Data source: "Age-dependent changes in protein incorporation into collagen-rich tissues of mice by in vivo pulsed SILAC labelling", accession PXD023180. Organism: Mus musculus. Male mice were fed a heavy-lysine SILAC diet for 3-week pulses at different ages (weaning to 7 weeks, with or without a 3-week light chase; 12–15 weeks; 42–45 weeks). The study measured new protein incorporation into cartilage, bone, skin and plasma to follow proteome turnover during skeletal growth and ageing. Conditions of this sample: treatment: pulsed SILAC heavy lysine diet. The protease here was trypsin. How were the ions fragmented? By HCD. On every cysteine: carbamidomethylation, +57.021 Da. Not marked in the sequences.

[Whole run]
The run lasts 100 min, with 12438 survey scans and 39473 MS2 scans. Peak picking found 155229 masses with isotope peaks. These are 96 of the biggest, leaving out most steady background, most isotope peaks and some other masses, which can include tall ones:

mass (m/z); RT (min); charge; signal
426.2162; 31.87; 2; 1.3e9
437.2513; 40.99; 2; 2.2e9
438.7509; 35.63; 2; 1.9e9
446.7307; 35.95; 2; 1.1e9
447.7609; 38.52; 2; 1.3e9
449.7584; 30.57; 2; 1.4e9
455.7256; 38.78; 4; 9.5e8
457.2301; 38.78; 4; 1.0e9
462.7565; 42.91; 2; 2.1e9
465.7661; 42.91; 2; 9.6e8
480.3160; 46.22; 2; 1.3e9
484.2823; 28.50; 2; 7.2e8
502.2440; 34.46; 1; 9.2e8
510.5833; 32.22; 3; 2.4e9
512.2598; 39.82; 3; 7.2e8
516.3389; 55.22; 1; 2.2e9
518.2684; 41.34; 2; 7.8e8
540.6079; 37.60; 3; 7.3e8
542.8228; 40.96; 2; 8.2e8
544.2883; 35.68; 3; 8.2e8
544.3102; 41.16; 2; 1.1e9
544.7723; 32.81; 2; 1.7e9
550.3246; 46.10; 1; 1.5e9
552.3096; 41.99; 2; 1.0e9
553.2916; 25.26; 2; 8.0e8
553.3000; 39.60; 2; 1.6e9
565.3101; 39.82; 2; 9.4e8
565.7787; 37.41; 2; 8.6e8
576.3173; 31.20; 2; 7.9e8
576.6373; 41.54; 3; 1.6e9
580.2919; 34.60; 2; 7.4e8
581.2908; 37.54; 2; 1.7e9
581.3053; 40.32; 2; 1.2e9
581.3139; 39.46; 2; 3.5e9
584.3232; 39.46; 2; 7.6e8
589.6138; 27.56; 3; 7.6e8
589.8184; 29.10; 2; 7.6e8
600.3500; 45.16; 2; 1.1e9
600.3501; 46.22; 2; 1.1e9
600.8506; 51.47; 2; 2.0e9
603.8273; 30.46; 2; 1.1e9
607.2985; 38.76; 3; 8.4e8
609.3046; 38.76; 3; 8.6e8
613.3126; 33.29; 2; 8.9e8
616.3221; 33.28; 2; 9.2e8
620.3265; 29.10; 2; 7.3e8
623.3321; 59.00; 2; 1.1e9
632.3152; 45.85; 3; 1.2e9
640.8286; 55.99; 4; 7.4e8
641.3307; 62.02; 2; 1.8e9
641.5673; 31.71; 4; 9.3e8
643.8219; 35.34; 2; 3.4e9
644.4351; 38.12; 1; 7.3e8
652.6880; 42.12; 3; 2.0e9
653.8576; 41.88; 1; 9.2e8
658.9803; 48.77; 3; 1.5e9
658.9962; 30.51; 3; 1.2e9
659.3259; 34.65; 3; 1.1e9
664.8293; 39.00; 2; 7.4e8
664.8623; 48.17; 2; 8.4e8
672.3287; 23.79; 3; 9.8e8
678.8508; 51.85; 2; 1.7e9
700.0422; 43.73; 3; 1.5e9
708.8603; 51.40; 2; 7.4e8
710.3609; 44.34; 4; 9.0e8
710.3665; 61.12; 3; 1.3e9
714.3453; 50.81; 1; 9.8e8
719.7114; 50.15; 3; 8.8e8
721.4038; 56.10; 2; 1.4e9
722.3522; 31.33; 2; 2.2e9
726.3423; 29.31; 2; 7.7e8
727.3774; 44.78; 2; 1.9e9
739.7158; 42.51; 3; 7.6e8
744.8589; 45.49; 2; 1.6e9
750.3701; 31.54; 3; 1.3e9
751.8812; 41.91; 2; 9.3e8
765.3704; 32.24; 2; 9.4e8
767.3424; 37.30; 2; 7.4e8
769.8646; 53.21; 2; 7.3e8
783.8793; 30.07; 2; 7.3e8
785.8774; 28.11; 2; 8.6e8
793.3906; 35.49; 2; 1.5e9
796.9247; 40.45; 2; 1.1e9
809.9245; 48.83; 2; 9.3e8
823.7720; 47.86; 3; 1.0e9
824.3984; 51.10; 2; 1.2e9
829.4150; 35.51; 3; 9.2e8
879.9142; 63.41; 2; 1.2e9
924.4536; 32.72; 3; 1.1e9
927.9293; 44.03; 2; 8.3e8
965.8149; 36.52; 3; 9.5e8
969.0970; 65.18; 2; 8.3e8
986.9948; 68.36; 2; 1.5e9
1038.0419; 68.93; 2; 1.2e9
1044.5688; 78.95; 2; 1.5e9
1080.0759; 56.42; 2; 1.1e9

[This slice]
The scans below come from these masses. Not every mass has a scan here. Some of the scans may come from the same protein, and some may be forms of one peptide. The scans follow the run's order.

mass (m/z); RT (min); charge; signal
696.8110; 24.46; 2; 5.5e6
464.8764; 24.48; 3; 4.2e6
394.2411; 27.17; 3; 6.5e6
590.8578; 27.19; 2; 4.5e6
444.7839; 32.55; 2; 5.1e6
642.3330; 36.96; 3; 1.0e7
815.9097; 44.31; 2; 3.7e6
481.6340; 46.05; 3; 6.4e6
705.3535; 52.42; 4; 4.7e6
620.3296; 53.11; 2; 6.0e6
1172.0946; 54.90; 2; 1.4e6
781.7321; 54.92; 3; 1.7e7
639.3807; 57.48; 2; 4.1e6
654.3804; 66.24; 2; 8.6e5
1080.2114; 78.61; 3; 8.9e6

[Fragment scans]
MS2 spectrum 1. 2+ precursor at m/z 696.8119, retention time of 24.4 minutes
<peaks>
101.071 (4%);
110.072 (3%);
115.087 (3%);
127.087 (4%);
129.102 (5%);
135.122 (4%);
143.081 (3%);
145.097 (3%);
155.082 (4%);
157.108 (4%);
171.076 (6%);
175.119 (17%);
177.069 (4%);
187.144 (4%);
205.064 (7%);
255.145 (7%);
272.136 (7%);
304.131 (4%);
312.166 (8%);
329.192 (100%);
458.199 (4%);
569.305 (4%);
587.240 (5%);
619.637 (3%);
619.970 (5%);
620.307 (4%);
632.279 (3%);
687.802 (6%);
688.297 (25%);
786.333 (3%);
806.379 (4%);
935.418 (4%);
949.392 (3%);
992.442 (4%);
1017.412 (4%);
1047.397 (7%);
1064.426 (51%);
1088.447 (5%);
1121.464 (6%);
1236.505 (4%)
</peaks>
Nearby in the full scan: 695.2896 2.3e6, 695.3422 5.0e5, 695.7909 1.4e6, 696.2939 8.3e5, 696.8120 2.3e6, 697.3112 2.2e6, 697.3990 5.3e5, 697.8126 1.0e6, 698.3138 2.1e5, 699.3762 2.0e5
Matched peaks: 127.09 [int. GP-CO], 155.08 [int. GP], 157.11 [y1-H2O+], 175.12 [y1+], 255.15 [y2-NH3+], 272.14 [b2+], 312.17 [y3-NH3+], 329.19 [y3+], 458.20 [b4+], 587.24 [b5+], 687.80 [p-H2O++], 688.30 [p-NH3++], 786.33 [b8+], 806.38 [y8+], 935.42 [y9+], 949.39 [b9+], 1047.40 [b10-NH3+], 1064.43 [b10+], 1236.51 [y12+]
Assignment: RDGEEAGAYDGPR
How sure: high
Runners-up: none
Protein: Protein disulfide-isomerase A3 (Pdia3, P27773)

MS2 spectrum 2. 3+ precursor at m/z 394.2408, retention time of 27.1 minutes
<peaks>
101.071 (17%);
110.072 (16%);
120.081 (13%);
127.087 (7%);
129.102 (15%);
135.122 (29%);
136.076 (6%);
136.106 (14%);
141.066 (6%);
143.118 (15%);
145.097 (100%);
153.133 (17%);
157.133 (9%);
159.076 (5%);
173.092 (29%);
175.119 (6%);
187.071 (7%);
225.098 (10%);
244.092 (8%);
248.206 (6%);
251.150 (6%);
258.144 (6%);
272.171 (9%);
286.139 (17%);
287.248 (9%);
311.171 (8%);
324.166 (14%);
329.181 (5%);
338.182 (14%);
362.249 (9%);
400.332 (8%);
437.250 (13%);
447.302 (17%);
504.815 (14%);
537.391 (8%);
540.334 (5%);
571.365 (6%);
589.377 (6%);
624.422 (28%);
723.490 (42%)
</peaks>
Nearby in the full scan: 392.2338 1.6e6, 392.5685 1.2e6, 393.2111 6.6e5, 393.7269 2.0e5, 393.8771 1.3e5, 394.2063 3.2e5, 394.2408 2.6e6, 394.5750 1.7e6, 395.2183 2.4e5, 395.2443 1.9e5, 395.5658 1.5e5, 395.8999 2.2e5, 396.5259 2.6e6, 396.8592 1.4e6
Matched peaks: 110.07 [imm(H)], 135.12 [y1-H2O+], 136.11 [y1-NH3+], 145.10 [a2+], 153.13 [y1+], 159.08 [int. AD-CO], 173.09 [b2+], 187.07 [int. AD], 225.10 [int. SH], 244.09 [int. ADG], 248.21 [int. LK[+6.0201]], 251.15 [int. HL], 286.14 [int. DGI], 287.25 [y2+], 324.17 [int. VSH], 338.18 [int. SHL], 362.25 [y6++], 400.33 [y3+], 437.25 [int. IVSH], 447.30 [y8++], 504.82 [y9++], 537.39 [y4+], 540.33 [y10++], 624.42 [y5+], 723.49 [y6+]
Assignment: TADGIVSHLK[+6.0201]K[+6.0201]
How sure: high
Runners-up: none
Protein: Protein disulfide-isomerase A3 (Pdia3, P27773)

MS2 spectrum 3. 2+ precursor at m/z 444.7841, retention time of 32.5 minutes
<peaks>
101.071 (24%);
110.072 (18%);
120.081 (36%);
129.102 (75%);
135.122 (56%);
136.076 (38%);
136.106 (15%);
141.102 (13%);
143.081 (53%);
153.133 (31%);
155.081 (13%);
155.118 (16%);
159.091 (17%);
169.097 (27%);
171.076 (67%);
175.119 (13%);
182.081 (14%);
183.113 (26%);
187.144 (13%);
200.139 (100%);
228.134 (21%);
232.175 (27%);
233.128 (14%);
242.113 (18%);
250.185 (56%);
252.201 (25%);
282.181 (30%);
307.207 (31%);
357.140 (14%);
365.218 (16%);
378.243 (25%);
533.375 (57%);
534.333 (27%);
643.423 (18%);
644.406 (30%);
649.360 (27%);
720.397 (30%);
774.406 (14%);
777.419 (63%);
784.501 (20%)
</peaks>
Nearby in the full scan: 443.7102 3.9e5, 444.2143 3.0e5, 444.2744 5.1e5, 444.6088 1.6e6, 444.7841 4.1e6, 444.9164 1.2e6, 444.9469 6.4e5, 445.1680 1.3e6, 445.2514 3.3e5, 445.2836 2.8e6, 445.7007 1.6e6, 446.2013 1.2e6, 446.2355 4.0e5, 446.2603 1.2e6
Matched peaks: 101.07 [imm(Q)], 135.12 [y1-H2O+], 136.11 [y1-NH3+], 153.13 [y1+], 200.14 [a2+], 228.13 [b2+], 252.20 [y2+], 282.18 [int. PAI], 533.38 [y5+], 644.41 [y6-NH3+]
Assignment: NLQPAIVK[+6.0201]
How sure: high
Runners-up: none
Protein: Murinoglobulin-1 (Mug1, P28665) (or a close relative)

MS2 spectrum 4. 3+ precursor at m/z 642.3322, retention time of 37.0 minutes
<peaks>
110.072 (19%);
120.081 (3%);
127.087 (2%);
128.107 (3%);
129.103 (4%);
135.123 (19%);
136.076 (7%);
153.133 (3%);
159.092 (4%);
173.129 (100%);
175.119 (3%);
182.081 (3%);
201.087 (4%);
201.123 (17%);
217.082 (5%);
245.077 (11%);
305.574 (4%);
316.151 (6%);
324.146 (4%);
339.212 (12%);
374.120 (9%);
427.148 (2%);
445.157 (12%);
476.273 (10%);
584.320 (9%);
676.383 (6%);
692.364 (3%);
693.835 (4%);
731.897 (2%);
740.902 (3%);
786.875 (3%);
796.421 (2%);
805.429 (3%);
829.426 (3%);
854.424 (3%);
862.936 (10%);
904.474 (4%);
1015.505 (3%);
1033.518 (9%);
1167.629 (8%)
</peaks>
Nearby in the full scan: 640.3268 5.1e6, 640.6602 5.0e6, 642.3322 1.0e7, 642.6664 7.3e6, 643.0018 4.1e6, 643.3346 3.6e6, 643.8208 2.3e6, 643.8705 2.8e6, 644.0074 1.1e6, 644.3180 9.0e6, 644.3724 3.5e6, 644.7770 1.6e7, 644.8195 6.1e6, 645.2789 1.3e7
Matched peaks: 110.07 [imm(H)], 135.12 [y1-H2O+], 153.13 [y1+], 159.09 [imm(W)], 173.13 [a2+], 201.09 [int. EA], 201.12 [b2+], 217.08 [int. DE-CO], 245.08 [int. DE], 316.15 [b3+], 324.15 [int. HW], 339.21 [y2+], 374.12 [int. DEE], 445.16 [int. DEEA], 476.27 [y3+], 584.32 [y9++], 676.38 [y5+], 731.90 [y12-H2O++], 740.90 [y12++], 796.42 [y13-H2O++], 805.43 [y13++], 854.42 [y14-NH3++], 862.94 [y14++], 904.47 [y7+], 1015.51 [y8-H2O+], 1033.52 [y8+], 1167.63 [y9+]
Assignment: SLDEEAIK[+6.0201]ENNSIHWK[+6.0201]
How sure: high
Runners-up: none
Protein: Murinoglobulin-1 (Mug1, P28665)

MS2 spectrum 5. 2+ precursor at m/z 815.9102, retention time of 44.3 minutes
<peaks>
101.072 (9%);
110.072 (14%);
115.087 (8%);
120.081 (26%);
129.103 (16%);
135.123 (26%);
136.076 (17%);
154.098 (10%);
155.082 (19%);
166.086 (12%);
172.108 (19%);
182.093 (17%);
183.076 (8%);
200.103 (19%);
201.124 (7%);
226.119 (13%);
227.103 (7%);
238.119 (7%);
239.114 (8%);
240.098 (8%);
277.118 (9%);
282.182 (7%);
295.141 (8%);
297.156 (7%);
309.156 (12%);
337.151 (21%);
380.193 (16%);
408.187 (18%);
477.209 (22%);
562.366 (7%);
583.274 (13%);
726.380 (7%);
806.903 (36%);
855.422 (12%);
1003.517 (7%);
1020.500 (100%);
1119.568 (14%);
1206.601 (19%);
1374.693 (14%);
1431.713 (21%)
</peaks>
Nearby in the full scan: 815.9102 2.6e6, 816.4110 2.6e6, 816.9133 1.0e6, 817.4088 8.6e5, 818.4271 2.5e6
Matched peaks: 101.07 [a1+], 120.08 [imm(F)], 155.08 [int. GP], 166.09 [y1+], 172.11 [a2+], 182.09 [b2-H2O+], 183.08 [b2-NH3+], 200.10 [b2+], 226.12 [int. AGP], 239.11 [b3-H2O+], 240.10 [b3-NH3+], 277.12 [y2-H2O+], 297.16 [int. AGPA], 337.15 [b4-NH3+], 408.19 [b5-NH3+], 726.38 [int. PLRTEE], 806.90 [p-H2O++], 1020.50 [y8+], 1119.57 [y9+], 1206.60 [y10+], 1374.69 [y12+], 1431.71 [y13+]
Assignment: QAGPASVPLRTEEEF
How sure: fairly high
Runners-up: none
Protein: Protein disulfide-isomerase A3 (Pdia3, P27773)

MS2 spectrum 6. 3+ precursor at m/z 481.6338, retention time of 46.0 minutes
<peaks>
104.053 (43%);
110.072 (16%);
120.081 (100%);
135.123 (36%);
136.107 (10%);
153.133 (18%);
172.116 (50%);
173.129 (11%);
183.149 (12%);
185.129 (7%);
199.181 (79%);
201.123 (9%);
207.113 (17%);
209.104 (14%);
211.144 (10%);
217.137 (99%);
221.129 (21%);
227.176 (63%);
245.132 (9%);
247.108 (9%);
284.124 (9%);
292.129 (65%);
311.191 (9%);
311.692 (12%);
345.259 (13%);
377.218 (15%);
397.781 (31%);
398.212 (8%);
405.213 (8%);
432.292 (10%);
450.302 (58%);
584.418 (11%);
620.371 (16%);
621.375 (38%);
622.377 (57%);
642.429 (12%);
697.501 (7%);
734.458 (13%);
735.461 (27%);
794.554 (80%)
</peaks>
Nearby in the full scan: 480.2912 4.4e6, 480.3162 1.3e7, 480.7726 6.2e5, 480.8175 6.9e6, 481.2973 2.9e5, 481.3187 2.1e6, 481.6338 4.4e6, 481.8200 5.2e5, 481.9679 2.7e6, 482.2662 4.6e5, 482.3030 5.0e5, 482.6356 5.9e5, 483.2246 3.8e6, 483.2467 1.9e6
Matched peaks: 104.05 [imm(M)], 120.08 [imm(F)], 135.12 [y1-H2O+], 136.11 [y1-NH3+], 153.13 [y1+], 173.13 [int. LS-CO], 183.15 [int. IP-CO], 201.12 [int. LS], 211.14 [int. IP], 217.14 [a2+], 245.13 [b2+], 292.13 [int. SGF], 345.26 [int. PLK[+6.0201]], 397.78 [y7++], 405.21 [int. LSGF], 432.29 [y4-H2O+], 450.30 [y4+], 584.42 [y5+], 642.43 [int. PLK[+6.0201]PTV], 697.50 [y6+], 794.55 [y7+]
Assignment: MLSGFIPLK[+6.0201]PTVK[+6.0201]
How sure: high
Runners-up: none
Protein: Murinoglobulin-1 (Mug1, P28665) (or a close relative)

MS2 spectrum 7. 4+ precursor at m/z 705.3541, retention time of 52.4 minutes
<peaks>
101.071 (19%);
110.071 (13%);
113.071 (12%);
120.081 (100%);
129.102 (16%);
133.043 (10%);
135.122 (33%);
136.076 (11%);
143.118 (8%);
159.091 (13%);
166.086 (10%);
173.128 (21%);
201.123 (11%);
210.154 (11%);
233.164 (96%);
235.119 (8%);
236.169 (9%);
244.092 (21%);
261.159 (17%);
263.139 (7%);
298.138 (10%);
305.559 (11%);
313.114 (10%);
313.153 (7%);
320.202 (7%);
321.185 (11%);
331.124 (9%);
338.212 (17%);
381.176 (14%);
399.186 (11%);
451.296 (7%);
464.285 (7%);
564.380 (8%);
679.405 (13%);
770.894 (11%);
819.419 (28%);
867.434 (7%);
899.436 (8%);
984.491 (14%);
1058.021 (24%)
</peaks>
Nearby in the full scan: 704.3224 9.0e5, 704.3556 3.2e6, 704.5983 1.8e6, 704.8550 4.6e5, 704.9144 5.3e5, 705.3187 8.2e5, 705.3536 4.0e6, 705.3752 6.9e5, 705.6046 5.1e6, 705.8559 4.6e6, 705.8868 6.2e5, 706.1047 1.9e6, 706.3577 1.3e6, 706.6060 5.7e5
Matched peaks: 101.07 [imm(Q)], 110.07 [imm(H)], 120.08 [imm(F)], 133.04 [imm(C(cam))], 135.12 [y1-H2O+], 173.13 [int. SI-CO], 201.12 [int. SI], 210.15 [y2+], 233.16 [a2+], 235.12 [int. PH], 244.09 [int. QD], 261.16 [b2+], 313.11 [int. QDS-H2O], 320.20 [y3-H2O+], 321.19 [y3-NH3+], 331.12 [int. QDS], 338.21 [y3+], 451.30 [y4+], 464.29 [y8++], 564.38 [y5+], 679.41 [y6+], 770.89 [y13++], 819.42 [y14++], 899.44 [y15++], 984.49 [y17++], 1058.02 [y18++]
Assignment: FIQDSIFGLCPHMTEDNK[+6.0201]DLIQGK[+6.0201]
How sure: high
Runners-up: none
Protein: Protein disulfide-isomerase A3 (Pdia3, P27773)

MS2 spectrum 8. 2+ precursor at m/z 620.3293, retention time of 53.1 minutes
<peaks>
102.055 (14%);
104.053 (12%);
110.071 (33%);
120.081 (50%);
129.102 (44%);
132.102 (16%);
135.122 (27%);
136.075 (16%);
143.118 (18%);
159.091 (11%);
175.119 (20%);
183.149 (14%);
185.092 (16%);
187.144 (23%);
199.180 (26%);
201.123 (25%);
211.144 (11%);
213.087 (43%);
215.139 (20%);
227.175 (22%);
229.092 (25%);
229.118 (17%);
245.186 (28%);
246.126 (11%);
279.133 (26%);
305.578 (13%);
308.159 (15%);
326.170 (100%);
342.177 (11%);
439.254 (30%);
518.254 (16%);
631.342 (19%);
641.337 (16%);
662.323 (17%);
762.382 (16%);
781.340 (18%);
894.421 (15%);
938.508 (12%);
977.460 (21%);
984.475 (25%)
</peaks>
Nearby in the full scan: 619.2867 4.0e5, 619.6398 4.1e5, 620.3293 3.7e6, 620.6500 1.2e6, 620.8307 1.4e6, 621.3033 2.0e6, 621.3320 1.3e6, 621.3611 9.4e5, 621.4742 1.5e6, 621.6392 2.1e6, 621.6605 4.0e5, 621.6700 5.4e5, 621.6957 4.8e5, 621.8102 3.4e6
Matched peaks: 104.05 [imm(M)], 110.07 [imm(H)], 132.10 [y1+], 227.18 [y2-H2O+], 229.09 [b3+], 245.19 [y2+], 342.18 [b4+], 781.34 [b8+], 894.42 [b9+], 977.46 [b10-H2O+]
Assignment: NGGLGHMNITLL
How sure: high
Runners-up: none
Protein: Thioredoxin-dependent peroxide reductase, mitochondrial (Prdx3, P20108)

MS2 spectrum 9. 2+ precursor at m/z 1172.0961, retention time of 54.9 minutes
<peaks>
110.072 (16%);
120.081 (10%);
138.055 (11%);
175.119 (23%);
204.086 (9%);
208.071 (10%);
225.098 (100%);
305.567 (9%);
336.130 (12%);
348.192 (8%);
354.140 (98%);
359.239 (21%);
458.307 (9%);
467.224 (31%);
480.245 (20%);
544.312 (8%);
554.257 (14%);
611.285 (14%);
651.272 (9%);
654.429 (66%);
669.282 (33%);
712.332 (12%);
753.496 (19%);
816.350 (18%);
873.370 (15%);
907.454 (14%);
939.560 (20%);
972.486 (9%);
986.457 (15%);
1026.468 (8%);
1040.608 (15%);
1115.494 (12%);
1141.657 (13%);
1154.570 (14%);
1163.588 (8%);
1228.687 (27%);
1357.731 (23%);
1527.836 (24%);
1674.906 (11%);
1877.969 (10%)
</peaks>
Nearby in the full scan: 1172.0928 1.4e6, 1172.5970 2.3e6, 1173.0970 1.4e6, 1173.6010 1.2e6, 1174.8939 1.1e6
Matched peaks: 110.07 [imm(H)], 120.08 [imm(F)], 175.12 [y1+], 225.10 [b2+], 336.13 [b3-H2O+], 354.14 [b3+], 359.24 [y3+], 458.31 [y4+], 467.22 [b4+], 554.26 [b5+], 651.27 [b6-H2O+], 654.43 [y6+], 669.28 [b6+], 753.50 [y7+], 816.35 [b7+], 873.37 [b8+], 939.56 [y9+], 986.46 [b9+], 1040.61 [y10+], 1115.49 [b10+], 1141.66 [y11+], 1163.59 [p-NH3++], 1228.69 [y12+], 1357.73 [y13+], 1527.84 [y15+], 1674.91 [y16+]
Assignment: SHELSDFGLESTTGEVPVVAIR
How sure: high
Runners-up: none
Protein: Protein disulfide-isomerase A3 (Pdia3, P27773)

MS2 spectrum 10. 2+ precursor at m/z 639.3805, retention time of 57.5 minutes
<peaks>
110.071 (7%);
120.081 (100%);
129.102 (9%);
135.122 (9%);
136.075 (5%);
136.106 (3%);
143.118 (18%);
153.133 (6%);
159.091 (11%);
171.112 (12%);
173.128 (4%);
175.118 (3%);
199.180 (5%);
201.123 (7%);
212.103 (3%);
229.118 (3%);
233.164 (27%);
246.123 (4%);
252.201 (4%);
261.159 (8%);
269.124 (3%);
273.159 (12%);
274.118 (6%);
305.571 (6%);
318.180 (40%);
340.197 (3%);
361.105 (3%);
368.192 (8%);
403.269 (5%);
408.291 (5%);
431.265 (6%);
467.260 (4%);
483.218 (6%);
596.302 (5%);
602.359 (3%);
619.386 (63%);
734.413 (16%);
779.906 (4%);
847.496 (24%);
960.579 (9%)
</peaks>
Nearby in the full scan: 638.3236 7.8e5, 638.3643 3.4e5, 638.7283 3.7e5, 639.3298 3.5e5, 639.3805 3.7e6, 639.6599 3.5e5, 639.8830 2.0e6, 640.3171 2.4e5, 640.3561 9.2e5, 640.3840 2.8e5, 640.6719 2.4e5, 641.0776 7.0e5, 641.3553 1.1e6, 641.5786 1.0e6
Matched peaks: 120.08 [imm(F)], 135.12 [y1-H2O+], 136.11 [y1-NH3+], 143.12 [a2+], 153.13 [y1+], 171.11 [b2+], 201.12 [int. ID-CO], 212.10 [int. PN], 229.12 [int. ID], 233.16 [int. LF-CO], 252.20 [y2+], 261.16 [int. LF], 269.12 [int. PNG], 318.18 [b3+], 368.19 [int. PNGV], 403.27 [a4+], 408.29 [y4+], 431.27 [b4+], 467.26 [int. PNGVV], 602.36 [y6-NH3+], 619.39 [y6+], 734.41 [y7+], 847.50 [y8+], 960.58 [y9+]
Assignment: GLFIIDPNGVVK[+6.0201]
How sure: high
Runners-up: none
Protein: Thioredoxin-dependent peroxide reductase, mitochondrial (Prdx3, P20108)

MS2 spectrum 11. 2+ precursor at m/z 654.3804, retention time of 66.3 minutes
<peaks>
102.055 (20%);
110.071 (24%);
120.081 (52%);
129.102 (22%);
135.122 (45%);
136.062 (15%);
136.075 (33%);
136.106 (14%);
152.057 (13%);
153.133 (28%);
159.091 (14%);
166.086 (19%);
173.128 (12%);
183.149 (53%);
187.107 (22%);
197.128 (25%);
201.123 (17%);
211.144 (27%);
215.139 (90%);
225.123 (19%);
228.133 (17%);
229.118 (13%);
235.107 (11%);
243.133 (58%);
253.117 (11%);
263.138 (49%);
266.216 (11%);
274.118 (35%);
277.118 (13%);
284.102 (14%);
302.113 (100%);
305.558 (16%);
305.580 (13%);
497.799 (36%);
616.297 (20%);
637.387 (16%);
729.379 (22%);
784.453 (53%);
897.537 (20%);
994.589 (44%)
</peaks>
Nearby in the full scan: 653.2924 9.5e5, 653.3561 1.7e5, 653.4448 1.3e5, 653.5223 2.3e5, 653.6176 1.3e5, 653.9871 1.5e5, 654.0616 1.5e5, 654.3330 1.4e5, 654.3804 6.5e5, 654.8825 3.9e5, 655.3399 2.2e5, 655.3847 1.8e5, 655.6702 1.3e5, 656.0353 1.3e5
Matched peaks: 102.06 [a1+], 120.08 [imm(F)], 135.12 [y1-H2O+], 136.11 [y1-NH3+], 153.13 [y1+], 183.15 [int. PL-CO], 211.14 [int. PL], 215.14 [a2+], 225.12 [b2-H2O+], 243.13 [b2+], 266.22 [y2+], 277.12 [int. FE], 497.80 [y8++], 616.30 [int. PLFEE], 637.39 [y5+], 729.38 [int. PLFEEL], 784.45 [y6+], 897.54 [y7+], 994.59 [y8+]
Assignment: ELAPLFEELIK[+6.0201]
How sure: high
Runners-up: none
Protein: Ragulator complex protein LAMTOR3 (Lamtor3, O88653)

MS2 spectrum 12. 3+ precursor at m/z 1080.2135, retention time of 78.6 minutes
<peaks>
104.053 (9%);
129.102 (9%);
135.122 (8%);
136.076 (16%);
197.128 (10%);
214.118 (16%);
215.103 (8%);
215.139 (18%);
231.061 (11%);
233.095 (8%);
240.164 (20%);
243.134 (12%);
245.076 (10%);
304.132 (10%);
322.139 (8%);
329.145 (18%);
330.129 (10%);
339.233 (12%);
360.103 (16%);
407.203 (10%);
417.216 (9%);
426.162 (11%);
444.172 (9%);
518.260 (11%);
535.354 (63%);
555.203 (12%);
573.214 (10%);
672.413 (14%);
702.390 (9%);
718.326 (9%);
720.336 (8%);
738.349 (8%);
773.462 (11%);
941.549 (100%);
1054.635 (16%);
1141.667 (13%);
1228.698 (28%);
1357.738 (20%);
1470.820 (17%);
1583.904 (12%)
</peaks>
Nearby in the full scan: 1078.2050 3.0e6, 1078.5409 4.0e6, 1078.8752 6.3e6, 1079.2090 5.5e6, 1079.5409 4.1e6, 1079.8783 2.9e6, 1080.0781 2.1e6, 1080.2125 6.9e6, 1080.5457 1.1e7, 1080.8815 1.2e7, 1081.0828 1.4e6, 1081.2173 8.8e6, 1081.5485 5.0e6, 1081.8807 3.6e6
Matched peaks: 104.05 [imm(M)], 135.12 [y1-H2O+], 136.08 [imm(Y)], 197.13 [int. PV], 214.12 [b3+], 215.10 [int. VD], 215.14 [int. TL], 231.06 [int. DD], 233.10 [int. MT], 240.16 [y2+], 243.13 [int. LE], 245.08 [int. DE], 304.13 [int. TMA], 322.14 [int. SAY], 329.15 [b4+], 330.13 [int. VDD], 339.23 [y3+], 360.10 [int. DDE], 407.20 [int. PATH], 417.22 [int. ITMA], 426.16 [b5-H2O+], 444.17 [b5+], 535.35 [y5+], 555.20 [b6-H2O+], 573.21 [b6+], 672.41 [y6+], 773.46 [y7+], 941.55 [y9+], 1054.64 [y10+], 1141.67 [y11+], 1228.70 [y12+], 1357.74 [y13+], 1470.82 [y14+], 1583.90 [y15+]
Assignment: GGVDDEMTLSAYITMALLESSLPATHPVVSK[+6.0201]
How sure: high
Runners-up: none
Protein: Murinoglobulin-1 (Mug1, P28665)

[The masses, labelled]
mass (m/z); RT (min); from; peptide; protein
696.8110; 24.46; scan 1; RDGEEAGAYDGPR; Pdia3
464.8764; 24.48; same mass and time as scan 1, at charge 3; RDGEEAGAYDGPR; Pdia3
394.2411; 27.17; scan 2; TADGIVSHLK[+6.0201]K[+6.0201]; Pdia3
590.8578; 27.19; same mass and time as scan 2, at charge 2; TADGIVSHLK[+6.0201]K[+6.0201]; Pdia3
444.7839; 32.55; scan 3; NLQPAIVK[+6.0201]; Mug1 (or a close relative)
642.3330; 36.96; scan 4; SLDEEAIK[+6.0201]ENNSIHWK[+6.0201]; Mug1
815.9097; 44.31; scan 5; QAGPASVPLRTEEEF; Pdia3
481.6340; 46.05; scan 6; MLSGFIPLK[+6.0201]PTVK[+6.0201]; Mug1 (or a close relative)
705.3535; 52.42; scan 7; FIQDSIFGLCPHMTEDNK[+6.0201]DLIQGK[+6.0201]; Pdia3
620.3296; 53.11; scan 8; NGGLGHMNITLL; Prdx3
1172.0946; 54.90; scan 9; SHELSDFGLESTTGEVPVVAIR; Pdia3
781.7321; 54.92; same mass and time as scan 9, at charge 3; SHELSDFGLESTTGEVPVVAIR; Pdia3
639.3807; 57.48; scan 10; GLFIIDPNGVVK[+6.0201]; Prdx3
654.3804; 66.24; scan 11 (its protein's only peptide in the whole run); ELAPLFEELIK[+6.0201]; Lamtor3 (rests on one peptide)
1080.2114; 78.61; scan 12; GGVDDEMTLSAYITMALLESSLPATHPVVSK[+6.0201]; Mug1

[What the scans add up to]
- Scans 1, 2, 5, 7 and 9: 5 peptides of Protein disulfide-isomerase A3 (Pdia3, P27773). These scans cover residues 107-145, 235-258 and 308-329 of its 505 residues.
- Scans 3, 4, 6 and 12: 4 peptides of Murinoglobulin-1 (Mug1, P28665). These scans cover residues 1095-1125, 1171-1186, 1387-1399 and 1443-1450 of its 1476 residues. 2 of the peptides could also come from a close relative.
- Scans 8 and 10: 2 peptides of Thioredoxin-dependent peroxide reductase, mitochondrial (Prdx3, P20108). These scans cover residues 151-162 and 186-197 of its 257 residues.